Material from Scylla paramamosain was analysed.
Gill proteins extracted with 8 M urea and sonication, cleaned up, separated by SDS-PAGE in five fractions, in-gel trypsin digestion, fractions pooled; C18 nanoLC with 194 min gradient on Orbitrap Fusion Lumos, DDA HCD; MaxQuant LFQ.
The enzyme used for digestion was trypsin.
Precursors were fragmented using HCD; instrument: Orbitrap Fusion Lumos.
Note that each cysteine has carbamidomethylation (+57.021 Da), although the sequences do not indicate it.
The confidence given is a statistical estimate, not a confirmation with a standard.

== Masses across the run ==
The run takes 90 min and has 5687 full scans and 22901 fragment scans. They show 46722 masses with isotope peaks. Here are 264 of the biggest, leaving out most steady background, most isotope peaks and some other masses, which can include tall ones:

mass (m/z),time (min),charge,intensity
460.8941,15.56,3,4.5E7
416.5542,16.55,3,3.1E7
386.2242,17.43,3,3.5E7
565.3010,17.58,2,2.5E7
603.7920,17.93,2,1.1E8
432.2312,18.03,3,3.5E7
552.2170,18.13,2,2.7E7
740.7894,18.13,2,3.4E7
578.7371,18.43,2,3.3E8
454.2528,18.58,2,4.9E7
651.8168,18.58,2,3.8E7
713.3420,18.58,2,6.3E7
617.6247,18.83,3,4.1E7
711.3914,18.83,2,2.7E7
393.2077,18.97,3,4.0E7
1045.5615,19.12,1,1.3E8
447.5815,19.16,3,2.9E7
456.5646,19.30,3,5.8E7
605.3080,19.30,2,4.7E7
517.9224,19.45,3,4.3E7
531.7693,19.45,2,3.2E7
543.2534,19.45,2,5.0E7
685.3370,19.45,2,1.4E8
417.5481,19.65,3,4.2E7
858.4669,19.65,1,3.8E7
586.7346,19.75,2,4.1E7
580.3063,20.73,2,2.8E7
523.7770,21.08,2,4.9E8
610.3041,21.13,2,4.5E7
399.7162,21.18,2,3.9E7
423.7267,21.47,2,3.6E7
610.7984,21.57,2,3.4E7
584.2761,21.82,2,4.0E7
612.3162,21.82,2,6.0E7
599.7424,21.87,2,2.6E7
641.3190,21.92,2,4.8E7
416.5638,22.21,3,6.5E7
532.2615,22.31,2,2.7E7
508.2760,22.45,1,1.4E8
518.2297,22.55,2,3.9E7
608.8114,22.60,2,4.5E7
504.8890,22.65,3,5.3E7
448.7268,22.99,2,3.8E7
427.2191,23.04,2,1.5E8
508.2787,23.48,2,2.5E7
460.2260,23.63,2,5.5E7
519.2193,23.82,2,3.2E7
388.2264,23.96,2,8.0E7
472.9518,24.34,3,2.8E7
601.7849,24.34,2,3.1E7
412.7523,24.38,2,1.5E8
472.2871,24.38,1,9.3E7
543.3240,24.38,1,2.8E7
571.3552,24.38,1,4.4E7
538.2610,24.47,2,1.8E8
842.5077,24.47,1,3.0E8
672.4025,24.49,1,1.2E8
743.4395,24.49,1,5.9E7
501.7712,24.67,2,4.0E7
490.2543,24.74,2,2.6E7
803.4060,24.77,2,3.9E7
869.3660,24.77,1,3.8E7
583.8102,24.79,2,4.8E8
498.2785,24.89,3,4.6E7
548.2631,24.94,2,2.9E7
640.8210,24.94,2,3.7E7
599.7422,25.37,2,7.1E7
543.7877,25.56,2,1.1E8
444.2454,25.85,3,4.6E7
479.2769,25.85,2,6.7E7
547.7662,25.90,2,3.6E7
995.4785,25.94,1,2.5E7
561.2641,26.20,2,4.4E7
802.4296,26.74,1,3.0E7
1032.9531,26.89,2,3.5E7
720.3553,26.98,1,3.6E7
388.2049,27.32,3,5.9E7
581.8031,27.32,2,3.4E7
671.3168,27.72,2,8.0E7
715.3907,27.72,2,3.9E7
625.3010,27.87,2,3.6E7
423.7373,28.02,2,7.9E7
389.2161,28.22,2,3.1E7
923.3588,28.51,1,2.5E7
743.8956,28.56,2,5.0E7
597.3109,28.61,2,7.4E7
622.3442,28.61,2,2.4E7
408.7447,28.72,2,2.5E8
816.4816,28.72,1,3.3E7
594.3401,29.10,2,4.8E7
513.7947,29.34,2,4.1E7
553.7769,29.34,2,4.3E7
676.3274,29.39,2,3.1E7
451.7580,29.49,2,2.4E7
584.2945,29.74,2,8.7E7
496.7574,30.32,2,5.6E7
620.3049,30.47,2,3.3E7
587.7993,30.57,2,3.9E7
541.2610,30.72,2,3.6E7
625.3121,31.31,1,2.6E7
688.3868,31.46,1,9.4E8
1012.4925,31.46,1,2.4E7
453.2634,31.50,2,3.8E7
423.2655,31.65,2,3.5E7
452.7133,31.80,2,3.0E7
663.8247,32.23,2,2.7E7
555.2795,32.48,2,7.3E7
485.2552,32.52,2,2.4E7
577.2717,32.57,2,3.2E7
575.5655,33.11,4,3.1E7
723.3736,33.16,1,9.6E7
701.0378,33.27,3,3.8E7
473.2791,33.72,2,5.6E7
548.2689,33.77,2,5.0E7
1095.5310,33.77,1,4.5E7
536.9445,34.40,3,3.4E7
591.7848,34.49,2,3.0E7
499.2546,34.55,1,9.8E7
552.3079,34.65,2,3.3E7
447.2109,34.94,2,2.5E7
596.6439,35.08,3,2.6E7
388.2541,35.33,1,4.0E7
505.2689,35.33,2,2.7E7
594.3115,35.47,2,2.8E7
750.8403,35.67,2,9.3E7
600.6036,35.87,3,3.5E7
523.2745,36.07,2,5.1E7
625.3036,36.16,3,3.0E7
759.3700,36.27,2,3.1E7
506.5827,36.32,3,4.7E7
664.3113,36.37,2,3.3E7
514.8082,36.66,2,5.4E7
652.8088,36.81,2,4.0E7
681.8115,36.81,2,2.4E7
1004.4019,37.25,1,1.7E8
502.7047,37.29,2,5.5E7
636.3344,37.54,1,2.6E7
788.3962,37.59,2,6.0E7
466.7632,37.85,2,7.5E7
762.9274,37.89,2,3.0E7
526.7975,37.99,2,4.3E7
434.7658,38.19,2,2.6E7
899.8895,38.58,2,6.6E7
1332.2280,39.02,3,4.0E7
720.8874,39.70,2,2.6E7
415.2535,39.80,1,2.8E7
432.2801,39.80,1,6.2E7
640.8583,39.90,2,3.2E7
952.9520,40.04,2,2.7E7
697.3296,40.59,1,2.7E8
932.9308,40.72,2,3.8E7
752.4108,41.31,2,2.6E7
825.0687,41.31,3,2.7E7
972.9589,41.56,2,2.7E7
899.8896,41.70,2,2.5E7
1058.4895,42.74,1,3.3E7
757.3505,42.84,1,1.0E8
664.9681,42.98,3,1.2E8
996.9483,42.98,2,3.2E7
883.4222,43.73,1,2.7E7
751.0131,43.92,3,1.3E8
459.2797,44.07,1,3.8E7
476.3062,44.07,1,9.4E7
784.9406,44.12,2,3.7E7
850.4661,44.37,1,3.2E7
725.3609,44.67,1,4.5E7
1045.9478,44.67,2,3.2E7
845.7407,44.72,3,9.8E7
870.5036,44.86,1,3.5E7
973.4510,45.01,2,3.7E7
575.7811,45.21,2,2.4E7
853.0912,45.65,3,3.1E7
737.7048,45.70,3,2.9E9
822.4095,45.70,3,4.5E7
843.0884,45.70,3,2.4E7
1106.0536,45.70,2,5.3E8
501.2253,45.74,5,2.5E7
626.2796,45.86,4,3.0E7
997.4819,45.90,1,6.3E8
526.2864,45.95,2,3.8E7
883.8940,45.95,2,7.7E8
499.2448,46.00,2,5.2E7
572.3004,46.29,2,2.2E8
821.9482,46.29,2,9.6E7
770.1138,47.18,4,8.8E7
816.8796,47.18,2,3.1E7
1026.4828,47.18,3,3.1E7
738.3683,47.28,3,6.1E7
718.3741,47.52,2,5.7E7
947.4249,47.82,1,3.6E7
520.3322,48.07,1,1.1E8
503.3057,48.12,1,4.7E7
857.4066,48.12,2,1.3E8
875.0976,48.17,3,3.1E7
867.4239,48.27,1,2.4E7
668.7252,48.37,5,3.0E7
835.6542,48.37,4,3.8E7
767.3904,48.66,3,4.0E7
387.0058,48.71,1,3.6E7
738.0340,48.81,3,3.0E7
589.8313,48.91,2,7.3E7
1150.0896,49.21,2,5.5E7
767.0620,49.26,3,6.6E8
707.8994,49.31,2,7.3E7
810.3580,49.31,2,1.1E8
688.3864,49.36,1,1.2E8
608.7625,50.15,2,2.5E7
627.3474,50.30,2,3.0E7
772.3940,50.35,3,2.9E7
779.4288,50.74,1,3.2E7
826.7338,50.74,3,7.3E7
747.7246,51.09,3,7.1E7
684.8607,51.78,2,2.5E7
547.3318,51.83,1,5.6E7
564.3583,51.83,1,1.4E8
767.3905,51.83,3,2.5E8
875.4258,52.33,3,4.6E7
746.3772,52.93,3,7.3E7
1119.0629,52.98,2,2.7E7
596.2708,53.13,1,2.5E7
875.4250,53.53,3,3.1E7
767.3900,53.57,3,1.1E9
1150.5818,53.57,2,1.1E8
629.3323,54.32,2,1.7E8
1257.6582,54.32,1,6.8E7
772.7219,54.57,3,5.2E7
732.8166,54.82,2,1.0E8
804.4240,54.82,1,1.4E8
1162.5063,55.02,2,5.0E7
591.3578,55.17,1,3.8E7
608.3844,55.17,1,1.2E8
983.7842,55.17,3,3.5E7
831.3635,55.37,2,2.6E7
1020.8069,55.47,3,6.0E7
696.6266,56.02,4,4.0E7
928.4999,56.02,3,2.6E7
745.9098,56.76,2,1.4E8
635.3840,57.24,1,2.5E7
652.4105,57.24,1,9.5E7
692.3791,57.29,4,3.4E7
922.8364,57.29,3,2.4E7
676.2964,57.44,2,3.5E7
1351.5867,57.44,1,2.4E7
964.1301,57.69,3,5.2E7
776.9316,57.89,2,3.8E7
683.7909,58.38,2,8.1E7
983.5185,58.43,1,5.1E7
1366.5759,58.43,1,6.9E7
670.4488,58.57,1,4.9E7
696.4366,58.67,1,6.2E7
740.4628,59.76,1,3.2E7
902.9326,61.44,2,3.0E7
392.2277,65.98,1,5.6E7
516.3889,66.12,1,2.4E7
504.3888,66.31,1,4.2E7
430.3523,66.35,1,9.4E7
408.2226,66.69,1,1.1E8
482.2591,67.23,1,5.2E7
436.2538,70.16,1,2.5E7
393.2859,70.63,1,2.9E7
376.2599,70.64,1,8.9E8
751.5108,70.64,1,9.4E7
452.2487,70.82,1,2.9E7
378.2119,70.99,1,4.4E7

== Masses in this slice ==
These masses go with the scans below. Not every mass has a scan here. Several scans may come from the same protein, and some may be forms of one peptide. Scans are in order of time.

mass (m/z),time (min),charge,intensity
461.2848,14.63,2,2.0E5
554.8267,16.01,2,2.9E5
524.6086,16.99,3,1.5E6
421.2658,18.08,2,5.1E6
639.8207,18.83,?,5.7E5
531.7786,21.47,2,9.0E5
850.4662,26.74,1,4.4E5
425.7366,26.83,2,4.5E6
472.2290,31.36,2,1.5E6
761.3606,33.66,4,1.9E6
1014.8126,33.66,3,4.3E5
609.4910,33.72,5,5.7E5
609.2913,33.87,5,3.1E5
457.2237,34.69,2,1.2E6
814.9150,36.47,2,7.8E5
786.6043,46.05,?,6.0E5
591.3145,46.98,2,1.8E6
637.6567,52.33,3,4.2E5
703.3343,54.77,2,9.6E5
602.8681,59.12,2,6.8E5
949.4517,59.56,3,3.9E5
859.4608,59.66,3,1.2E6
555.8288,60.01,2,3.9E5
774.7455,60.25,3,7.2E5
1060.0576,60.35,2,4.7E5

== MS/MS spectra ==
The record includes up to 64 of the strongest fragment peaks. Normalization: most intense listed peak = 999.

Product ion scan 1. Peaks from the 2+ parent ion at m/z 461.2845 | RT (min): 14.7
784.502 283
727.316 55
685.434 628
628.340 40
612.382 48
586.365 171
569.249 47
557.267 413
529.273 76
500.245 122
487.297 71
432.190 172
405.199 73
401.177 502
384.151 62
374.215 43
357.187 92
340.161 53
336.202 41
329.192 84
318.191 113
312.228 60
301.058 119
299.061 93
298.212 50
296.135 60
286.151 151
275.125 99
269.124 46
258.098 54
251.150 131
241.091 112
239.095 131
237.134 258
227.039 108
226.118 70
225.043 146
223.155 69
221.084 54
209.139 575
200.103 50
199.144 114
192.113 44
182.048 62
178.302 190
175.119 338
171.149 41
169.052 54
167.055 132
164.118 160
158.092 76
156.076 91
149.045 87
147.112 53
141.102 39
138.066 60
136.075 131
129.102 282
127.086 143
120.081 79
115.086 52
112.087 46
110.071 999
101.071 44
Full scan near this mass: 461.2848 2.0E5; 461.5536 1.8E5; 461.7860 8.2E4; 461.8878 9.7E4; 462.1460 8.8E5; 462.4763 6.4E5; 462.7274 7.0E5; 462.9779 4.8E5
Annotation:
- 110.071: imm H
- 685.434: y6
- 209.139: a2
- 175.119: y1
- 784.502: y7
- 237.134: b2
- 586.365: y5
- 286.151: y2-NH3
- 199.144: internal VV
- 318.191: b3-H2O
- 357.187: y3-NH3
- 158.092: y1-NH3
- 487.297: y4
- 312.228: internal VVI
- 298.212: internal VVV
- 200.103: internal AQ
- 112.087: imm R-NH3
- 101.071: imm Q
- 374.215: y3
- 171.149: internal VV-CO
- 336.202: b3
Peptide call: HVVVIAQR [high]
Source protein: 40S ribosomal protein S7 (O3P69_019265, A0AAW0SW28)

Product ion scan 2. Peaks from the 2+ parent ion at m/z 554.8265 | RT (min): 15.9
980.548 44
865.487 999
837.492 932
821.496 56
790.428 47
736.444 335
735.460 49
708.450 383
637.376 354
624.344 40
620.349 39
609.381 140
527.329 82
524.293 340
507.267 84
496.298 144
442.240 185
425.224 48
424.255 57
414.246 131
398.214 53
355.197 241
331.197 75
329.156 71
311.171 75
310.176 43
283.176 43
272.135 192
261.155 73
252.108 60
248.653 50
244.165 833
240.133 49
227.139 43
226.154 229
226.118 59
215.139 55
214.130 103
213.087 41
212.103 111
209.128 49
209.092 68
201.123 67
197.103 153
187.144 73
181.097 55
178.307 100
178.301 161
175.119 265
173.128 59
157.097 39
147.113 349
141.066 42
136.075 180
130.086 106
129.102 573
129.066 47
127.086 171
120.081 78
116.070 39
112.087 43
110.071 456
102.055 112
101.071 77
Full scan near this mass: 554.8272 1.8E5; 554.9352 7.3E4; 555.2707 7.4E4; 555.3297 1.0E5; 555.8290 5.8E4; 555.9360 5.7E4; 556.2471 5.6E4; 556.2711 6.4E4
Annotation:
- 865.487: b8
- 837.492: a8
- 244.165: y2
- 129.102: y1-H2O
- 708.450: a7
- 637.376: b6
- 147.113: y1
- 524.293: b5
- 736.444: b7
- 355.197: y3-H2O
- 226.154: y2-H2O
- 197.103: b2-NH3
- 496.298: a5
- 609.381: a6
- 102.055: imm E
- 130.086: y1-NH3
- 214.130: b2
- 507.267: b5-NH3
- 311.171: internal PNV
- 424.255: internal PNVI
- 425.224: b4
- 112.087: imm R-NH3
- 227.139: y2-NH3
- 620.349: b6-NH3
Peptide call: GRPNVIVEPK [high]
Source protein: Basement membrane-specific heparan sulfate proteoglycan core protein (O3P69_003490, A0AAW0UMJ9)

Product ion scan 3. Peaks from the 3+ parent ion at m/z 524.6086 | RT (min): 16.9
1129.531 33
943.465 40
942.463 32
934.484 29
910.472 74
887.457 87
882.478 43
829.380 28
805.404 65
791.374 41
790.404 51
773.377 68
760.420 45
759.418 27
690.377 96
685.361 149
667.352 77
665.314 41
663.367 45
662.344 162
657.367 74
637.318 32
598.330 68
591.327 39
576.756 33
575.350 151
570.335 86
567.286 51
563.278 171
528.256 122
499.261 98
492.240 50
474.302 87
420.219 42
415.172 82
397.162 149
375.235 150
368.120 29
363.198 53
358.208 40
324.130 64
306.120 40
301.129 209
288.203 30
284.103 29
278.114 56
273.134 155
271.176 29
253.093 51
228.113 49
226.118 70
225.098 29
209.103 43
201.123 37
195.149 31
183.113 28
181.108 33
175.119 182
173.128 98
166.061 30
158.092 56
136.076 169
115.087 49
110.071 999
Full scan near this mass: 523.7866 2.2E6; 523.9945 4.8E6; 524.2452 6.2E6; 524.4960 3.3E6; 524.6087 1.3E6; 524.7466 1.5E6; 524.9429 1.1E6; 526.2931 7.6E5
Annotation:
- 175.119: y1
- 563.278: y5
- 662.344: y6
- 273.134: y5-H2O(2+)
- 685.361: b6
- 499.261: b4
- 887.457: y8
- 570.335: a5
- 667.352: b6-H2O
- 657.367: a6
- 910.472: b8
- 773.377: y7-NH3
- 598.330: b5
- 158.092: y1-NH3
- 363.198: y3
- 790.404: y7
- 492.240: y4
- 882.478: a8
Peptide call: LRDNVSPQVAESTR [high]
Source protein: Triosephosphate isomerase (A0A1L5YRA2)

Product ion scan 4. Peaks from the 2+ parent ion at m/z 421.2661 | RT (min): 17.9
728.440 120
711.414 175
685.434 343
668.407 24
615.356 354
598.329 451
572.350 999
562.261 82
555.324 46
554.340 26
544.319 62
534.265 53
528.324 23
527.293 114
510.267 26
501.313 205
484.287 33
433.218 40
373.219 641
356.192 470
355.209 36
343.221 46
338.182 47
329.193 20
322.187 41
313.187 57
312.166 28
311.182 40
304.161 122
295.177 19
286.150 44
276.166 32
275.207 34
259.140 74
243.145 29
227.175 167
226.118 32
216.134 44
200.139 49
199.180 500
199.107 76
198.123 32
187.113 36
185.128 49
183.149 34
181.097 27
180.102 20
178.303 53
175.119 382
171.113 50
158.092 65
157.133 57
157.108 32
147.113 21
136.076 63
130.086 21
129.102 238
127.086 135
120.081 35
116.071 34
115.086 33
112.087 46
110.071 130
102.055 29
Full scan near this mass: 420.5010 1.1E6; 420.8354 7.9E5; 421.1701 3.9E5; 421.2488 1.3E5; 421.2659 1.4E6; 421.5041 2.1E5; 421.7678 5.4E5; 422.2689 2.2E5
Annotation:
- 572.350: y5
- 373.219: y3
- 356.192: y3-NH3
- 175.119: y1
- 685.434: y6
- 129.102: a1
- 501.313: y4
- 199.107: internal PT
- 259.140: y2-NH3
- 158.092: y1-NH3
- 157.133: internal LA-CO
- 171.113: internal PT-CO
- 185.128: internal LA
- 200.139: internal AK
- 343.221: y6(2+)
- 555.324: y5-NH3
- 112.087: imm R-NH3
- 355.209: y3-H2O
- 484.287: y4-NH3
- 157.108: y1-H2O
- 276.166: y2
- 181.097: internal PT-H2O
- 554.340: y5-H2O
- 668.407: y6-NH3
Peptide call: [Carbamyl]-ILAKPTR [fairly high]
Source protein: 40S ribosomal protein S7 (O3P69_019265, A0AAW0SW28)

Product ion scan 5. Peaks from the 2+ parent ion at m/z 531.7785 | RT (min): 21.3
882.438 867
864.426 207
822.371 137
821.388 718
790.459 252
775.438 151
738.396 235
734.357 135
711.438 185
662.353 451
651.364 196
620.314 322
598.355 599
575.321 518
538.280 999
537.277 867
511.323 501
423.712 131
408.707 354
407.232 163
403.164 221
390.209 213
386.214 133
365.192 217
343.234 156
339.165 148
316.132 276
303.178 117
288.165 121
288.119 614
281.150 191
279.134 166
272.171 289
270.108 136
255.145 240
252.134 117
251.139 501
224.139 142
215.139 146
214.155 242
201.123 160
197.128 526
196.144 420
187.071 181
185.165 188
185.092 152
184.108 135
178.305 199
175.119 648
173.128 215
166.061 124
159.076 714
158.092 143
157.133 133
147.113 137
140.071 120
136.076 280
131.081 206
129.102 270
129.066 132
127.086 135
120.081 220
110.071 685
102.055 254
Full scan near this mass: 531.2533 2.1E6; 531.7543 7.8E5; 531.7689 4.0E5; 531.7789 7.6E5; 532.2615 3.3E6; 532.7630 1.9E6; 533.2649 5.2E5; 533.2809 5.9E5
Annotation:
- 159.076: b2
- 288.119: b3
- 598.355: y6-CH4SO
- 575.321: y5
- 511.323: y5-CH4SO
- 662.353: y6
- 129.102: y1-H2O
- 102.055: imm E
- 390.209: y3-NH3
- 131.081: a2
- 711.438: y7-CH4SO
- 407.232: y3
- 343.234: y3-CH4SO
- 775.438: y7
- 147.113: y1
- 270.108: b3-H2O
- 288.165: y5(2+)
Peptide call: TGEISPAM[Oxidation]IK [high]
Source protein: Triosephosphate isomerase (A0A1L5YRA2)

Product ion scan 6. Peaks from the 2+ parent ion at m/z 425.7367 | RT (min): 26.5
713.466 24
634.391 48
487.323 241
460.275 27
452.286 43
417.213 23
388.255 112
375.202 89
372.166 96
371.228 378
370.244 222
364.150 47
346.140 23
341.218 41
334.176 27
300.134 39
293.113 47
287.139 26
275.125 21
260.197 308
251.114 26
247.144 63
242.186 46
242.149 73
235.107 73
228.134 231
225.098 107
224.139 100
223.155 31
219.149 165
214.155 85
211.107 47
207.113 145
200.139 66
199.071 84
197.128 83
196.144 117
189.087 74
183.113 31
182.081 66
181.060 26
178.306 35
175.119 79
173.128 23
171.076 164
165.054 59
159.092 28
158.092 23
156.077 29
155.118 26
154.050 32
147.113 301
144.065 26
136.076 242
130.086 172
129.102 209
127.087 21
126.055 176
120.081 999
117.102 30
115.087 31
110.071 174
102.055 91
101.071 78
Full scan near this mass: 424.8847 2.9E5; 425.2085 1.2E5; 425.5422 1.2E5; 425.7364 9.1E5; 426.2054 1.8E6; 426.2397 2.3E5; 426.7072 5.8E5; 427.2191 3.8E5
Annotation:
- 120.081: imm F
- 371.228: y3-NH3
- 260.197: y2
- 147.113: y1
- 487.323: y4
- 228.134: internal VQ
- 370.244: y3-H2O
- 129.102: y1-H2O
- 130.086: y1-NH3
- 219.149: internal FV-CO
- 207.113: internal SF-CO
- 388.255: y3
- 102.055: a1
- 375.202: internal FVQ
- 214.155: internal QL-CO
- 199.071: b2-H2O
- 101.071: imm Q
- 189.087: a2
- 235.107: internal SF
- 242.149: internal QL
- 200.139: internal VQ-CO
- 247.144: internal FV
- 634.391: y5
- 364.150: b3
- 242.186: y2-H2O
- 341.218: internal VQL
- 334.176: internal SFV
- 346.140: b3-H2O
Peptide call: ESFVQLK [fairly high]
Source protein: Platelet-derived growth factor (PDGF) family profile domain-containing protein (O3P69_016541, A0AAW0TE30)

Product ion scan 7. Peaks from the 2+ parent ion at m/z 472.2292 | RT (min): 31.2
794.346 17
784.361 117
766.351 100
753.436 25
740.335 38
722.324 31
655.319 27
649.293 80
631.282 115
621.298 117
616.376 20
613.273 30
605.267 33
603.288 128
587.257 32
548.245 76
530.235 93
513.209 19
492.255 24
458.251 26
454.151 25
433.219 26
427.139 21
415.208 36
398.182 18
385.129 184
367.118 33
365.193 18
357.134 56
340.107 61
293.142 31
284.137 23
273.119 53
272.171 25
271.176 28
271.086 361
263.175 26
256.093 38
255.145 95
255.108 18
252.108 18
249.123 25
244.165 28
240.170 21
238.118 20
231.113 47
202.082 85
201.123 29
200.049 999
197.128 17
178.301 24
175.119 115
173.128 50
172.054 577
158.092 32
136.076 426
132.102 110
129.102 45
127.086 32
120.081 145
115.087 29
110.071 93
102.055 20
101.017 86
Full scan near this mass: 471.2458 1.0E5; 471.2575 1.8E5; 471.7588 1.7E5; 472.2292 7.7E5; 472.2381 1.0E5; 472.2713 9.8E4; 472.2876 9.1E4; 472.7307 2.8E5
Annotation:
- 136.076: imm Y
- 120.081: imm F
- 621.298: a5
- 631.282: b5-H2O
- 132.102: y1
- 530.235: b4-H2O
- 649.293: b5
- 548.245: b4
- 415.208: b3-H2O
- 433.219: b3
- 249.123: a2
- 102.055: a1
- 794.346: b6-H2O
Peptide call: EFRDTYL [low]
Source protein: 40S ribosomal protein S7 (O3P69_019265, A0AAW0SW28), if the peptide is right

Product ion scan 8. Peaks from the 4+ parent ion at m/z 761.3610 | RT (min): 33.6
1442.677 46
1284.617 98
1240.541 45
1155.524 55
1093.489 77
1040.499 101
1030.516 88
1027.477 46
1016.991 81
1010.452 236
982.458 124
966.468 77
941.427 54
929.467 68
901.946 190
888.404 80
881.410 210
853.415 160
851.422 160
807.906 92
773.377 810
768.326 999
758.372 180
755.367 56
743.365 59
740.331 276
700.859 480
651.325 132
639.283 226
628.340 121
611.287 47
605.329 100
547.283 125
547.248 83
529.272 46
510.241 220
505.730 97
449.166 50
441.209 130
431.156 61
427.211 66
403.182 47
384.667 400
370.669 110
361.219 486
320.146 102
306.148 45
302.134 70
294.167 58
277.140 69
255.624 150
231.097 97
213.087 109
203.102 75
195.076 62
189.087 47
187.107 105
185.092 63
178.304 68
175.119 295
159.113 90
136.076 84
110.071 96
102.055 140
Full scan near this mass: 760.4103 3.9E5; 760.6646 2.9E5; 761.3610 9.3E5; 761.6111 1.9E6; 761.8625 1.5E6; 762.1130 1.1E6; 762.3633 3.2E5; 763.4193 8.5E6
Annotation:
- 768.326: b6
- 773.377: y7
- 361.219: y3
- 700.859: y13(2+)
- 384.667: b6(2+)
- 175.119: y1
- 740.331: a6
- 1010.452: b8
- 639.283: b5
- 510.241: b4
- 881.410: b7
- 901.946: y17(2+)
- 758.372: y14(2+)
- 851.422: y16(2+)
- 853.415: a7
- 255.624: b4(2+)
- 102.055: imm E
- 651.325: y12(2+)
- 441.209: b7(2+)
- 547.283: y5
- 982.458: a8
- 213.087: internal DP
- 187.107: internal SV
- 320.146: b5(2+)
- 1284.617: y12-NH3
- 231.097: internal ET
- 505.730: b8(2+)
- 110.071: imm H
- 807.906: y15(2+)
- 159.113: internal SV-CO
- 547.248: b9-H2O(2+)
- 1016.991: y19(2+)
- 888.404: y8
- 966.468: y18(2+)
- 1093.489: b9-H2O
- 203.102: internal ET-CO
- 302.134: internal SVD
- 277.140: b2-NH3
- 185.092: internal DP-CO
- 294.167: b2
- 755.367: y7-H2O
- 611.287: a5
- 189.087: internal TS
- 403.182: internal TSVD
- 529.272: y5-H2O
- 1027.477: y9-NH3
- 1240.541: b10
Peptide call: HRTDEEIETETSVDVGSLRDPEADSVR [high]
Source protein: Cytochrome b-c1 complex subunit Rieske, mitochondrial (O3P69_016937, A0AAW0TUF3)

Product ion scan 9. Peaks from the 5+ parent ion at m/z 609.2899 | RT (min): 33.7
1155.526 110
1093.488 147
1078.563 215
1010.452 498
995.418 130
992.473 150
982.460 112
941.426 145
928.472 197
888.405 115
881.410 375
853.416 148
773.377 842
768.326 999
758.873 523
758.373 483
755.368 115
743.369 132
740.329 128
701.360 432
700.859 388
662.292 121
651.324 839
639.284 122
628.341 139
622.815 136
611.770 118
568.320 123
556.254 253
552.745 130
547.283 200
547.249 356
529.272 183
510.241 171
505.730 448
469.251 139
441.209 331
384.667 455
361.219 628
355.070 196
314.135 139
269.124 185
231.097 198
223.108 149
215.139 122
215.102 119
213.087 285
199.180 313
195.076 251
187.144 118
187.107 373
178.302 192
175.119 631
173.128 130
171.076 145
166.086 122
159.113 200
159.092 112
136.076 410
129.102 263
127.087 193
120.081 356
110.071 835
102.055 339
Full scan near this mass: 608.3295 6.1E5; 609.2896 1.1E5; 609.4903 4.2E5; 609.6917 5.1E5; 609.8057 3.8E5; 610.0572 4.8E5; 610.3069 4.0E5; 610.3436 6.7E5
Same neutral mass as scan 8, in a different charge state and at about the same time. Shared peaks include that scan's y1, y3, y5, y7, y8, y12(2+), y13(2+) and y14(2+).
Annotation:
- 768.326: b6
- 773.377: y7
- 651.324: y12(2+)
- 110.071: imm H
- 175.119: y1
- 361.219: y3
- 758.873: y14(2+) 13C
- 1010.452: b8
- 758.373: y14(2+)
- 384.667: b6(2+)
- 505.730: b8(2+)
- 701.360: y13(2+) 13C
- 700.859: y13(2+)
- 881.410: b7
- 187.107: internal SV
- 547.249: b9-H2O(2+)
- 102.055: imm E
- 441.209: b7(2+)
- 213.087: internal DP
- 556.254: b9(2+)
- 159.113: internal SV-CO
- 547.283: y5
- 231.097: internal ET
- 529.272: y5-H2O
- 510.241: b4
- 853.416: a7
- 1093.488: b9-H2O
- 622.815: y11(2+)
- 740.329: a6
- 639.284: b5
- 662.292: b11-H2O(2+)
- 215.102: internal VD
- 611.770: b10-H2O(2+)
- 888.405: y8
- 755.368: y7-H2O
- 982.460: a8
Peptide call: HRTDEEIETETSVDVGSLRDPEADSVR [high]
Source protein: Cytochrome b-c1 complex subunit Rieske, mitochondrial (O3P69_016937, A0AAW0TUF3)

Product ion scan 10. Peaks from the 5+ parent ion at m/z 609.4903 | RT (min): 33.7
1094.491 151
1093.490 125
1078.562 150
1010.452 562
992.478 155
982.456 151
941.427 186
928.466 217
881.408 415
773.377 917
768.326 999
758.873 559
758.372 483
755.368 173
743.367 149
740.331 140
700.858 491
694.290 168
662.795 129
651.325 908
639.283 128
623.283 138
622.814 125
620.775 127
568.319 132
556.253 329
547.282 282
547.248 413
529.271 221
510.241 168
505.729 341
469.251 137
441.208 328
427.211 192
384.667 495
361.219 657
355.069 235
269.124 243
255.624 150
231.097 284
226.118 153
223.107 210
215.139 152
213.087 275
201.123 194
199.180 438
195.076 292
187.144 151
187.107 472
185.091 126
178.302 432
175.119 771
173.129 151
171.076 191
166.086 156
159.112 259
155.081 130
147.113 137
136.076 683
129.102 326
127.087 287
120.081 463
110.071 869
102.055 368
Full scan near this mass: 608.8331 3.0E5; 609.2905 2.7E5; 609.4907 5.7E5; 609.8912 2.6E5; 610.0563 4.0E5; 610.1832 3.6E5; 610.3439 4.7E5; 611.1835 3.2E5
Annotation:
- 768.326: b6
- 773.377: y7
- 651.325: y12(2+)
- 110.071: imm H
- 175.119: y1
- 361.219: y3
- 1010.452: b8
- 758.873: y14(2+) 13C
- 384.667: b6(2+)
- 700.858: y13(2+)
- 758.372: y14(2+)
- 187.107: internal SV
- 881.408: b7
- 547.248: b9-H2O(2+)
- 102.055: imm E
- 505.729: b8(2+)
- 556.253: b9(2+)
- 441.208: b7(2+)
- 231.097: internal ET
- 547.282: y5
- 213.087: internal DP
- 159.112: internal SV-CO
- 529.271: y5-H2O
- 201.123: internal SL
- 755.368: y7-H2O
- 510.241: b4
- 173.129: internal SL-CO
- 982.456: a8
- 1094.491: b9-H2O 13C
- 255.624: b4(2+)
- 740.331: a6
- 639.283: b5
- 620.775: b10(2+)
- 185.091: internal DP-CO
- 1093.490: b9-H2O
- 622.814: y11(2+)
Peptide call: HRTDEEIETETSVDVGSLRDPEADSVR isolated at M+1 [high]
Source protein: Cytochrome b-c1 complex subunit Rieske, mitochondrial (O3P69_016937, A0AAW0TUF3)

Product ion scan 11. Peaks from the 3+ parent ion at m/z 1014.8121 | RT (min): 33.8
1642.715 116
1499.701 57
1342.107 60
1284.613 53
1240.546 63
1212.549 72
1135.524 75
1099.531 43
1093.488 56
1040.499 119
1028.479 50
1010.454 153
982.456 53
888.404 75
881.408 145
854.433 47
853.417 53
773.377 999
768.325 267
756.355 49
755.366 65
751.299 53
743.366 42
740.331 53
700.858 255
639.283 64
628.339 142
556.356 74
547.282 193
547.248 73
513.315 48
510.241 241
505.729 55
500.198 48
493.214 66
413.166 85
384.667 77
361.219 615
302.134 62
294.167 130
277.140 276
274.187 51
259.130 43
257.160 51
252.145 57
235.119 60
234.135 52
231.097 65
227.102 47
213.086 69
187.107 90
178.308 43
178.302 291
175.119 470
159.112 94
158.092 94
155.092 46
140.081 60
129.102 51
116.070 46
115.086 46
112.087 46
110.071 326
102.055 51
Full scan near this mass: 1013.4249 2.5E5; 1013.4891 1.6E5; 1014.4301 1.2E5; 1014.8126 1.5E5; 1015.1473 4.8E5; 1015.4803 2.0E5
The same neutral mass as scan 8, at another charge and at about the same time. Shared peaks include scan 8's b8(2+), b10, y1, y3, y5, y7, y8 and y13(2+).
Annotation:
- 773.377: y7
- 361.219: y3
- 175.119: y1
- 110.071: imm H
- 277.140: b2-NH3
- 768.325: b6
- 700.858: y13(2+)
- 510.241: b4
- 547.282: y5
- 1010.454: b8
- 881.408: b7
- 294.167: b2
- 1642.715: b14
- 159.112: internal SV-CO
- 158.092: y1-NH3
- 187.107: internal SV
- 413.166: internal DPEA
- 384.667: b6(2+)
- 1135.524: b20(2+)
- 888.404: y8
- 547.248: b9-H2O(2+)
- 1212.549: a10
- 213.086: internal DP
- 493.214: b4-NH3
- 231.097: internal ET
- 755.366: y7-H2O
- 639.283: b5
- 1240.546: b10
- 302.134: internal SVD
- 1093.488: b9-H2O
- 505.729: b8(2+)
- 853.417: a7
- 982.456: a8
- 751.299: b6-NH3
- 1284.613: y12-NH3
- 740.331: a6
- 102.055: imm E
- 257.160: y2-NH3
- 274.187: y2
- 756.355: y7-NH3
- 500.198: internal PEADS
- 227.102: internal PE
- 112.087: imm R-NH3
Peptide call: HRTDEEIETETSVDVGSLRDPEADSVR [high]
Source protein: Cytochrome b-c1 complex subunit Rieske, mitochondrial (O3P69_016937, A0AAW0TUF3)

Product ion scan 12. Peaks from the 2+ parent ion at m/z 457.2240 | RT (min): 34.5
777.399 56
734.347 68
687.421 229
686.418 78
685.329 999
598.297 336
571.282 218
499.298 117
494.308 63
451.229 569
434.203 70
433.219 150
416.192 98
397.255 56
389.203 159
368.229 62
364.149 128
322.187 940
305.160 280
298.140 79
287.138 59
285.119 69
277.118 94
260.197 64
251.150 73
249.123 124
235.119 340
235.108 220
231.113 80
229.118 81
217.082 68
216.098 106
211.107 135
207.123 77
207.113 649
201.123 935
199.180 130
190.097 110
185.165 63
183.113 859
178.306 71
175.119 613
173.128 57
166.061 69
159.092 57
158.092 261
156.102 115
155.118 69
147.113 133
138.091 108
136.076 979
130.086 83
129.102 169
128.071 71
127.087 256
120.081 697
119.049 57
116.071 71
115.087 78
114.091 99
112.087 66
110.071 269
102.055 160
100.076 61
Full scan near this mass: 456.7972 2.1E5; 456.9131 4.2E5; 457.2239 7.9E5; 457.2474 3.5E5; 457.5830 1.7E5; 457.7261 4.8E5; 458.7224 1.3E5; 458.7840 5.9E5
Annotation:
- 685.329: y5
- 322.187: y2
- 201.123: a2
- 120.081: imm F
- 207.113: internal SF-CO
- 175.119: y1
- 451.229: y3
- 598.297: y4
- 305.160: y2-NH3
- 158.092: y1-NH3
- 235.108: internal SF
- 102.055: a1
- 433.219: y3-H2O
- 211.107: b2-H2O
- 364.149: internal SFE
- 249.123: internal FE-CO
- 277.118: internal FE
- 229.118: b2
- 298.140: b3-H2O
- 434.203: y3-NH3
- 112.087: imm R-NH3
Peptide call: EVSFEFR [high]
Source protein: 40S ribosomal protein S7 (O3P69_019265, A0AAW0SW28)

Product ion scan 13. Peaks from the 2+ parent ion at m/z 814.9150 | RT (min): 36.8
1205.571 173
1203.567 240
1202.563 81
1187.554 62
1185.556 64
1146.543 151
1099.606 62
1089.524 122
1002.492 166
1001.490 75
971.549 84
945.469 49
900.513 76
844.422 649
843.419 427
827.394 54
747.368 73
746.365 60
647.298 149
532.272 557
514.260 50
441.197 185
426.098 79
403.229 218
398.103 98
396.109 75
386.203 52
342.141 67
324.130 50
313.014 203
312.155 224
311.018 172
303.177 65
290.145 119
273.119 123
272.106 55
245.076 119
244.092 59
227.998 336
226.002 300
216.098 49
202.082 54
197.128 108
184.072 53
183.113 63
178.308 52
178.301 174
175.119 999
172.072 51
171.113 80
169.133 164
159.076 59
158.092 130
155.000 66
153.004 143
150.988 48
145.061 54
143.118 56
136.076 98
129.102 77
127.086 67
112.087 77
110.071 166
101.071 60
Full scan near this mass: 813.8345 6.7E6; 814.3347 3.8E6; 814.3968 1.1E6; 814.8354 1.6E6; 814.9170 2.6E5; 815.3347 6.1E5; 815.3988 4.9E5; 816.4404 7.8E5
Annotation:
- 175.119: y1
- 532.272: y4
- 403.229: y3
- 158.092: y1-NH3
- 273.119: a3
- 971.549: y9
- 112.087: imm R-NH3
- 900.513: y8
- 1099.606: y10
- 101.071: imm Q
- 244.092: b2
- 386.203: y3-NH3
- 514.260: y4-H2O
- 216.098: a2
Peptide call: NEGGTAQAAAIIEVER [fairly high]
Source protein: Basement membrane-specific heparan sulfate proteoglycan core protein (O3P69_003490, A0AAW0UMJ9)

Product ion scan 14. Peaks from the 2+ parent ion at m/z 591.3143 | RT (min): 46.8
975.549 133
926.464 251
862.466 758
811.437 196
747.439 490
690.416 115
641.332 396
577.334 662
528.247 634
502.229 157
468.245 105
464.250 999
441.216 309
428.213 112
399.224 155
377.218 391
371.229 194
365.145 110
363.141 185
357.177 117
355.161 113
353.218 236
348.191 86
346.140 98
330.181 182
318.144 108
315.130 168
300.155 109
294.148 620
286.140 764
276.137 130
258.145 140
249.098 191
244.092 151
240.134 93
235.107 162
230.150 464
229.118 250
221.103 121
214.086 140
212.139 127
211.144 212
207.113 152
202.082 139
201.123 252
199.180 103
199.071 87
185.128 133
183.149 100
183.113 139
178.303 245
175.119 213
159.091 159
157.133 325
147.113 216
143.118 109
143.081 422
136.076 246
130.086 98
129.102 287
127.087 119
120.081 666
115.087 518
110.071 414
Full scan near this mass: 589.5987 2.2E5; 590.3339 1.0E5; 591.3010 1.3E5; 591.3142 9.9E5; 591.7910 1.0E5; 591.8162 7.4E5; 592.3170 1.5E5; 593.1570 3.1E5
Annotation:
- 464.250: y4-CH4SO
- 286.140: internal IDG
- 862.466: y8-CH4SO
- 120.081: imm F
- 577.334: y5-CH4SO
- 528.247: y4
- 294.148: y2
- 115.087: a2
- 747.439: y7-CH4SO
- 230.150: y2-CH4SO
- 143.081: b2
- 641.332: y5
- 377.218: y3-CH4SO
- 441.216: y3
- 129.102: y1-H2O
- 926.464: y8
- 147.113: y1
- 811.437: y7
- 371.229: internal GIIS
- 330.181: internal ISF-H2O
- 399.224: internal IDGI
- 975.549: y9-CH4SO
- 276.137: y2-H2O
- 357.177: internal AIDG
- 690.416: y6-CH4SO
- 428.213: b5
- 300.155: internal AID
- 130.086: y1-NH3
- 348.191: internal ISF
Peptide call: AAIDGIISFM[Oxidation]K [high]
Source protein: Triosephosphate isomerase (A0A1L5YRA2)

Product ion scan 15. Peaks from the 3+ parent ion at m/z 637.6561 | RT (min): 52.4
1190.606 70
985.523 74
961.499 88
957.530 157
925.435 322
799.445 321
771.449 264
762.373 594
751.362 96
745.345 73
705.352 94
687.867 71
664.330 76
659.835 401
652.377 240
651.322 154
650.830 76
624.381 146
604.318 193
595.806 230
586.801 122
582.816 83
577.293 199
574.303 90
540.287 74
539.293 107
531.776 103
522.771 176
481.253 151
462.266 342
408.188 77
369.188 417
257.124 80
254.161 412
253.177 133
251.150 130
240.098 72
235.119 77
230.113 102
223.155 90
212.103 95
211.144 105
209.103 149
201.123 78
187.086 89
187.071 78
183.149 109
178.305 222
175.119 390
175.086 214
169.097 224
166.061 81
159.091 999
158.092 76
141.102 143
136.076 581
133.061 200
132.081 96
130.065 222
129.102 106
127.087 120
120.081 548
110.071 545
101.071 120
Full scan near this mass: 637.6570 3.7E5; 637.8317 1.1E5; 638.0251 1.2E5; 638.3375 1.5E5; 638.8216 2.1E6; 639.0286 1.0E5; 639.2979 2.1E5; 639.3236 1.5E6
Annotation:
- 159.091: imm W
- 762.373: y7
- 136.076: imm Y
- 120.081: imm F
- 369.188: b3
- 254.161: b2
- 175.119: y1
- 462.266: y4
- 925.435: y8
- 799.445: b7
- 771.449: a7
- 652.377: b6
- 577.293: y5
- 957.530: a8
- 624.381: a6
- 101.071: imm Q
- 539.293: b5
- 705.352: y6
- 201.123: internal TV
- 158.092: y1-NH3
- 985.523: b8
- 745.345: y7-NH3
Peptide call: RPN[Deamidated]GLLFWYGQDSTVR isolated at M+1 [medium]
Source protein: Basement membrane-specific heparan sulfate proteoglycan core protein (O3P69_003490, A0AAW0UMJ9), if the peptide is right

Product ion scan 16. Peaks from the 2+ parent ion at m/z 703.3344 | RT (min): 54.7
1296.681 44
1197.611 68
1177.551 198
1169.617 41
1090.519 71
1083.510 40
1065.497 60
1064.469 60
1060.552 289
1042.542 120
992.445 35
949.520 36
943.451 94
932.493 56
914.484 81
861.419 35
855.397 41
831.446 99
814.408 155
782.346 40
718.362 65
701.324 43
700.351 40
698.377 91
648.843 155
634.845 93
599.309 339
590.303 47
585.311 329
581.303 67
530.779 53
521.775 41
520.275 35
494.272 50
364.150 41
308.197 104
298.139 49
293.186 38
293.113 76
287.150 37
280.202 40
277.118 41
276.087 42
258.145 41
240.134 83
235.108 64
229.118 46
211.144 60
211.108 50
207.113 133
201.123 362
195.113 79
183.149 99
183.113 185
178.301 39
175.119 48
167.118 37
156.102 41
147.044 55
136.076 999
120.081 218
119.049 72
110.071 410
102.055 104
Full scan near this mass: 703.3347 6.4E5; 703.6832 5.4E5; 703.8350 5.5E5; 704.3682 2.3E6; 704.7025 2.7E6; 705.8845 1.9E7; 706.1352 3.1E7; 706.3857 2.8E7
Against scan 12, the neutral mass is about 492.22 Da heavier. The peaks in common include scan 12's b2. Shifted by that mass: scan 12's y2 to 814.408 (y6 here), y3 to 943.451 (y7 here), y4 to 1090.519 (y8 here), y5 to 1177.551 (y9 here).
Annotation:
- 136.076: imm Y
- 201.123: a2
- 120.081: imm F
- 1177.551: y9
- 814.408: y6
- 102.055: a1
- 943.451: y7
- 1090.519: y8
- 211.108: b2-H2O
- 298.139: b3-H2O
- 229.118: b2
- 364.150: internal SFE
- 992.445: b8-H2O
Peptide call: EVSFEFRDTYL [fairly high]
Source protein: 40S ribosomal protein S7 (O3P69_019265, A0AAW0SW28)

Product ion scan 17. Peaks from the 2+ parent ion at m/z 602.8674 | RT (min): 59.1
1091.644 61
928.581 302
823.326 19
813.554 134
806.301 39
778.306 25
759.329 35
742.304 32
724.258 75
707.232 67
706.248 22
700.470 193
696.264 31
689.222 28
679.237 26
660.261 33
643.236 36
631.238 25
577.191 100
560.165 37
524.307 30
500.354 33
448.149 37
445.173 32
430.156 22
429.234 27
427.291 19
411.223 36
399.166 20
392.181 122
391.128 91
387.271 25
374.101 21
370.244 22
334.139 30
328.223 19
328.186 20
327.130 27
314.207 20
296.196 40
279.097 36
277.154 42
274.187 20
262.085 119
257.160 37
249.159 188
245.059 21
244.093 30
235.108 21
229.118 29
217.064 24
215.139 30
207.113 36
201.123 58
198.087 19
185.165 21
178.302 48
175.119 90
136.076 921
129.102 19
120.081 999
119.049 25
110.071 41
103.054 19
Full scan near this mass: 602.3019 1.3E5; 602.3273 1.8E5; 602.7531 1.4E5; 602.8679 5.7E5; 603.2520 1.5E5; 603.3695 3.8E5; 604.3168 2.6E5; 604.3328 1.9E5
Annotation:
- 136.076: imm Y
- 928.581: y8
- 700.470: y6
- 249.159: a2
- 813.554: y7
- 392.181: b3
- 175.119: y1
- 1091.644: y9
- 201.123: internal VT
- 277.154: b2
- 296.196: internal IVT-H2O
- 257.160: y2-NH3
- 279.097: internal YD
- 500.354: y4
- 215.139: internal TL
- 229.118: internal DI
- 429.234: internal DIVT
- 387.271: y3
- 370.244: y3-NH3
- 314.207: internal IVT
- 274.187: y2
- 328.186: internal DIV
- 427.291: internal IVTL
- 328.223: internal TLI
Peptide call: LYDIVTLIVR [high]
Source protein: Basement membrane-specific heparan sulfate proteoglycan core protein (O3P69_003490, A0AAW0UMJ9)

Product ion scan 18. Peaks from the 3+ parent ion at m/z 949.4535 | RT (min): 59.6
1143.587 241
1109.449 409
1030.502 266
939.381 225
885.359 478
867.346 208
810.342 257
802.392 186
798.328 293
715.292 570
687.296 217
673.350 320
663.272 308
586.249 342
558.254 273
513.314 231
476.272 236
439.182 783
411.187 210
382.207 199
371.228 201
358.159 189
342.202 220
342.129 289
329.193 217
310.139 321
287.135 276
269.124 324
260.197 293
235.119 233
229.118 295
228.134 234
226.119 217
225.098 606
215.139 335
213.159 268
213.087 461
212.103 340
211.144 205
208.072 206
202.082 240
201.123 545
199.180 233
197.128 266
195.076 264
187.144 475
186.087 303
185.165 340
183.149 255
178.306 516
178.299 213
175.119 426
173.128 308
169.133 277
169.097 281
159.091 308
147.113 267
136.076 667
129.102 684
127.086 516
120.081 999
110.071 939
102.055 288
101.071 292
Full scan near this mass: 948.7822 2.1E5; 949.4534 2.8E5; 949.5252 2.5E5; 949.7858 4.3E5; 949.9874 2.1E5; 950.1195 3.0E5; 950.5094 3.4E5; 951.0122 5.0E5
Annotation:
- 120.081: imm F
- 110.071: imm H
- 439.182: internal PPDE
- 129.102: y1-H2O
- 225.098: b2
- 715.292: internal PPDEFE
- 1109.449: b10-H2O
- 586.249: internal PPDEF
- 269.124: internal GQT-H2O
- 310.139: internal PPD
- 673.350: y6-CH4SO
- 663.272: b6
- 260.197: y2
- 101.071: imm Q
- 342.129: internal PDE
- 102.055: imm E
- 287.135: internal GQT
- 147.113: y1
- 1030.502: y9-CH4SO
- 810.342: b7
- 1143.587: y10-CH4SO
- 476.272: y4
- 939.381: b8
- 342.202: internal LLD
- 371.228: y3-H2O
- 358.159: internal DLE
- 802.392: y7-CH4SO
Peptide call: SHPPDEFETSIGQTLLDLEM[Oxidation]NSELK [fairly high]
Source protein: 40S ribosomal protein S7 (O3P69_019265, A0AAW0SW28)

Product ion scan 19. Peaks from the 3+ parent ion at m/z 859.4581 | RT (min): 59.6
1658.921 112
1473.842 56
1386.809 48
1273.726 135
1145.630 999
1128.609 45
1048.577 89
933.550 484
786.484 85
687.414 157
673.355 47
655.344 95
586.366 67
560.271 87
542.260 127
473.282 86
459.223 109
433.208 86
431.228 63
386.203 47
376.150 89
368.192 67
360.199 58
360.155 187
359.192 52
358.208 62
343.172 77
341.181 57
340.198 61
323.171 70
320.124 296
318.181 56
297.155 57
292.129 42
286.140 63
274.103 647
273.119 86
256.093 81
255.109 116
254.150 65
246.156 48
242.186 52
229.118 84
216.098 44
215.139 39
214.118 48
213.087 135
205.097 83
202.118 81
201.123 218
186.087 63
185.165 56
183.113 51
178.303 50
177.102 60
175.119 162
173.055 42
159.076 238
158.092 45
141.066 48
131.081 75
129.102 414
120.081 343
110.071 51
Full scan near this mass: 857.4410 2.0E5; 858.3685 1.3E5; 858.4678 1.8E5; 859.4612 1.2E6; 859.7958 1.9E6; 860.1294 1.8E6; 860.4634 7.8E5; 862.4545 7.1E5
Annotation:
- 1145.630: y10
- 274.103: b3
- 933.550: y8
- 120.081: imm F
- 320.124: internal DGF
- 159.076: b2
- 201.123: internal SL
- 360.155: internal PDF
- 175.119: y1
- 687.414: y6
- 213.087: internal PD
- 1273.726: y11
- 1658.921: y16
- 459.223: internal PDFV
- 1048.577: y9
- 560.271: internal PDFVT
- 273.119: internal GGAS
- 473.282: y4
- 433.208: internal IDGF
- 786.484: y7
- 229.118: internal DI
- 205.097: internal GF
- 256.093: b3-H2O
- 343.172: y3-NH3
- 131.081: a2
- 586.366: y5
- 286.140: internal GDI
- 186.087: internal NA
- 177.102: internal GF-CO
- 360.199: y3
- 341.181: internal KPD
- 1473.842: y13
- 318.181: internal GFL
- 242.186: internal LK
- 183.113: internal SL-H2O
- 1386.809: y12
- 141.066: b2-H2O
- 246.156: y2
- 214.118: internal VGG
- 673.355: internal PDFVTI
- 158.092: y1-NH3
- 1128.609: y10-NH3
- 216.098: internal GAS
- 173.055: internal GD
- 215.139: internal TI
Peptide call: TGDIDGFLVGGASLKPDFVTIINAR [high]
Source protein: Triosephosphate isomerase (A0A1L5YRA2)

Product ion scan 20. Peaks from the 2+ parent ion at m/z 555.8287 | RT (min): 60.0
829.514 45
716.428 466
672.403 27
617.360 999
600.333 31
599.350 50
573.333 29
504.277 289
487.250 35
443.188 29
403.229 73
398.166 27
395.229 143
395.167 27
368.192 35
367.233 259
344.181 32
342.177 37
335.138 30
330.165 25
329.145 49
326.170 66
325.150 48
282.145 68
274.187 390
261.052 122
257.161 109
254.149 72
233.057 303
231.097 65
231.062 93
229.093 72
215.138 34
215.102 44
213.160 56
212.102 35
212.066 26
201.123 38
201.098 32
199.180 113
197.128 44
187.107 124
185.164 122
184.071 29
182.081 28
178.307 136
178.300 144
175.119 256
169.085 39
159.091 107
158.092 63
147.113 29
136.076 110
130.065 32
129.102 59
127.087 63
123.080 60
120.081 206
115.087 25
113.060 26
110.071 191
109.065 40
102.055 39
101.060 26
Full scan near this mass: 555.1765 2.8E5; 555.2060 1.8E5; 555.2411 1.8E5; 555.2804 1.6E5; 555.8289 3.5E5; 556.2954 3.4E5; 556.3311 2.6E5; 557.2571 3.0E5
Annotation:
- 617.360: y5
- 716.428: y6
- 274.187: y2
- 504.277: y4
- 367.233: a4
- 175.119: y1
- 395.229: b4
- 185.164: internal LV-CO
- 257.161: y2-NH3
- 403.229: y3
- 254.149: a3
- 282.145: b3
- 326.170: internal ITE-H2O
- 231.097: internal TE
- 158.092: y1-NH3
- 213.160: internal LV
- 599.350: y5-H2O
- 829.514: y7
- 197.128: internal IT-H2O
- 102.055: imm E
- 487.250: y4-NH3
- 215.138: internal IT
- 344.181: internal ITE
- 600.333: y5-NH3
- 330.165: internal TEV
Peptide call: [Gln->pyro-Glu]-QGLLVITEVR [high]
Source protein: Basement membrane-specific heparan sulfate proteoglycan core protein (O3P69_003490, A0AAW0UMJ9)

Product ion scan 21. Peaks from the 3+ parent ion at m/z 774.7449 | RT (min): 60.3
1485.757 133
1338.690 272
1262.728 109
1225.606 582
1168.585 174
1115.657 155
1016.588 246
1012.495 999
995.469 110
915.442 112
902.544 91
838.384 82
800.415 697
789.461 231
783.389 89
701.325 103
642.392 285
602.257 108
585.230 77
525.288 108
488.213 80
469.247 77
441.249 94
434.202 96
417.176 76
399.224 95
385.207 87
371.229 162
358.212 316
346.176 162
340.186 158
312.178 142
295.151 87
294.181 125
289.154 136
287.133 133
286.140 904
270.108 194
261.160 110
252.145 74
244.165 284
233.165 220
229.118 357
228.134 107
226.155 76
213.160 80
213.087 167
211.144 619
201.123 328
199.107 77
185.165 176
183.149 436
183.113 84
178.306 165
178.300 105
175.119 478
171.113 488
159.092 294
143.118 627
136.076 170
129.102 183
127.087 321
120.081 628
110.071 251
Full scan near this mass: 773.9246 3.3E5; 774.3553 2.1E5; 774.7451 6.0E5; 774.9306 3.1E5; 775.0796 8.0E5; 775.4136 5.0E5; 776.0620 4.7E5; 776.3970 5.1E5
Annotation:
- 1012.495: y8
- 286.140: b3
- 800.415: y6
- 120.081: imm F
- 143.118: a2
- 211.144: internal PL
- 1225.606: y11
- 171.113: b2
- 175.119: y1
- 183.149: internal PL-CO
- 229.118: internal LD
- 201.123: internal LD-CO
- 358.212: internal PLF
- 1338.690: y12
- 110.071: imm H
- 233.165: internal LF-CO
- 185.165: internal LV-CO
- 1168.585: y10
- 213.087: internal PD
- 371.229: a4
- 340.186: internal EPL
- 312.178: y2
- 1485.757: y13
- 915.442: y7
- 995.469: y8-NH3
- 261.160: internal LF
- 525.288: y4
- 602.257: internal PDFQN
- 228.134: internal LGG
- 701.325: internal PDFQNV
- 399.224: b4
- 783.389: y6-NH3
- 295.151: y2-NH3
- 213.160: internal LV
- 488.213: internal PDFQ
Peptide call: GLDLVEPLFLGGVPDFQNVHR [high]
Source protein: Basement membrane-specific heparan sulfate proteoglycan core protein (O3P69_003490, A0AAW0UMJ9)

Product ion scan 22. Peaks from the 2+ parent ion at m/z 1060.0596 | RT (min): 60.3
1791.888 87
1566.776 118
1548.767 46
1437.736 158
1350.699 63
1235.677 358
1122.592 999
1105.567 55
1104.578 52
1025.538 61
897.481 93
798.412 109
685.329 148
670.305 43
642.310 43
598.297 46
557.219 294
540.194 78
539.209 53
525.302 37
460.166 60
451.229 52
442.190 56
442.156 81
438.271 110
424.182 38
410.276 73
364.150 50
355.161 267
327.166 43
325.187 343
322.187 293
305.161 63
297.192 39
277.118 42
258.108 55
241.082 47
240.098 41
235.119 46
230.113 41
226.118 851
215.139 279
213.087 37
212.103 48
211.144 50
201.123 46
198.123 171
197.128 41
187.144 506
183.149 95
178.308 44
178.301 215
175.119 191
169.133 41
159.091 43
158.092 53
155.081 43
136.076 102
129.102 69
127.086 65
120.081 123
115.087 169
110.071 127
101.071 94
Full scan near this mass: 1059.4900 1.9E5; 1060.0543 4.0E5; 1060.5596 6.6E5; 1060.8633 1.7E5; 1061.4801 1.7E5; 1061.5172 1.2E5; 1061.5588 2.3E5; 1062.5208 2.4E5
Annotation:
- 1122.592: y9
- 226.118: internal PQ
- 187.144: a2
- 1235.677: y10
- 325.187: internal PQV
- 557.219: internal PQESD
- 322.187: y2
- 215.139: b2
- 355.161: internal PQE
- 175.119: y1
- 198.123: internal PQ-CO
- 1437.736: y12
- 685.329: y5
- 120.081: imm F
- 1566.776: y13
- 438.271: internal IPQV
- 798.412: y6
- 183.149: internal LP-CO
- 101.071: imm Q
- 897.481: y7
- 1791.888: y15
- 305.161: y2-NH3
- 1350.699: y11
- 1025.538: y8
- 460.166: internal QESD
- 442.190: internal PQES
- 258.108: internal QE
- 1105.567: y9-NH3
- 158.092: y1-NH3
- 1104.578: y9-H2O
- 451.229: y3
- 364.150: internal SFE
- 211.144: internal LP
- 1548.767: y13-H2O
- 598.297: y4
- 201.123: internal IS
- 670.305: internal PQESDI
- 277.118: internal FE
- 197.128: b2-H2O
- 240.098: internal QE-H2O
- 230.113: internal QE-CO
- 424.182: internal FEF
- 525.302: internal PQVIS
Peptide call: TLLPQESDIPQVISFEFR [high]
Source protein: Basement membrane-specific heparan sulfate proteoglycan core protein (O3P69_003490, A0AAW0UMJ9)

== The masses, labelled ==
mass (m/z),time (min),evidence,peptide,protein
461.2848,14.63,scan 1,HVVVIAQR,40S ribosomal protein S7 (A0AAW0SW28)
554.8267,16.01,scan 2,GRPNVIVEPK,Basement membrane-specific heparan sulfate proteoglycan core protein (A0AAW0UMJ9)
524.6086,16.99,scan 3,LRDNVSPQVAESTR,Triosephosphate isomerase (A0A1L5YRA2)
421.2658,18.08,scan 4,[Carbamyl]-ILAKPTR,40S ribosomal protein S7 (A0AAW0SW28)
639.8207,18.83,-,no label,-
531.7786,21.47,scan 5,TGEISPAM[Oxidation]IK,Triosephosphate isomerase (A0A1L5YRA2)
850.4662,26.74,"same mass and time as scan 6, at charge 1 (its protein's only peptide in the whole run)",ESFVQLK,Platelet-derived growth factor (PDGF) family profile domain-containing protein (A0AAW0TE30) (rests on one peptide)
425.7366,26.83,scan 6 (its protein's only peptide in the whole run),ESFVQLK,Platelet-derived growth factor (PDGF) family profile domain-containing protein (A0AAW0TE30) (rests on one peptide)
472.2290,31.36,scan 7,EFRDTYL (only a guess),"40S ribosomal protein S7 (A0AAW0SW28), if the peptide is right"
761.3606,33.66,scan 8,HRTDEEIETETSVDVGSLRDPEADSVR,"Cytochrome b-c1 complex subunit Rieske, mitochondrial (A0AAW0TUF3)"
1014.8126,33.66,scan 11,HRTDEEIETETSVDVGSLRDPEADSVR,"Cytochrome b-c1 complex subunit Rieske, mitochondrial (A0AAW0TUF3)"
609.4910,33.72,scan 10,HRTDEEIETETSVDVGSLRDPEADSVR isolated at M+1,"Cytochrome b-c1 complex subunit Rieske, mitochondrial (A0AAW0TUF3)"
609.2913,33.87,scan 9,HRTDEEIETETSVDVGSLRDPEADSVR,"Cytochrome b-c1 complex subunit Rieske, mitochondrial (A0AAW0TUF3)"
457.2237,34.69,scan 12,EVSFEFR,40S ribosomal protein S7 (A0AAW0SW28)
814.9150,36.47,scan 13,NEGGTAQAAAIIEVER,Basement membrane-specific heparan sulfate proteoglycan core protein (A0AAW0UMJ9)
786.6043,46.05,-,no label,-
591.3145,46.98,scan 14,AAIDGIISFM[Oxidation]K,Triosephosphate isomerase (A0A1L5YRA2)
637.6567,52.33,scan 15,RPN[Deamidated]GLLFWYGQDSTVR isolated at M+1 (uncertain),"Basement membrane-specific heparan sulfate proteoglycan core protein (A0AAW0UMJ9), if the peptide is right"
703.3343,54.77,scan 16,EVSFEFRDTYL,40S ribosomal protein S7 (A0AAW0SW28)
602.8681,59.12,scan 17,LYDIVTLIVR,Basement membrane-specific heparan sulfate proteoglycan core protein (A0AAW0UMJ9)
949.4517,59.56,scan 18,SHPPDEFETSIGQTLLDLEM[Oxidation]NSELK,40S ribosomal protein S7 (A0AAW0SW28)
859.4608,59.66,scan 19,TGDIDGFLVGGASLKPDFVTIINAR,Triosephosphate isomerase (A0A1L5YRA2)
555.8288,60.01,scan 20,[Gln->pyro-Glu]-QGLLVITEVR,Basement membrane-specific heparan sulfate proteoglycan core protein (A0AAW0UMJ9)
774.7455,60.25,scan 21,GLDLVEPLFLGGVPDFQNVHR,Basement membrane-specific heparan sulfate proteoglycan core protein (A0AAW0UMJ9)
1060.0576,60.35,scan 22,TLLPQESDIPQVISFEFR,Basement membrane-specific heparan sulfate proteoglycan core protein (A0AAW0UMJ9)

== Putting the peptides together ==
- Scans 1, 4, 12, 16 and 18: 5 peptides of 40S ribosomal protein S7 (O3P69_019265, A0AAW0SW28). These scans cover residues 12-36, 89-96, 98-104 and 182-192 of its 192 residues. Scan 7 may belong here too.
- Scans 2, 13, 17, 20, 21 and 22: 6 peptides of Basement membrane-specific heparan sulfate proteoglycan core protein (O3P69_003490, A0AAW0UMJ9). These scans cover residues 1070-1079, 1109-1118, 1369-1384, 1843-1852, 2142-2162 and 2557-2574 of its 2735 residues. Scan 15 may belong here too.
- Scans 3, 5, 14 and 19: 4 peptides of Triosephosphate isomerase (A0A1L5YRA2). These scans cover residues 20-30, 75-84, 192-205 and 223-247 of its 248 residues.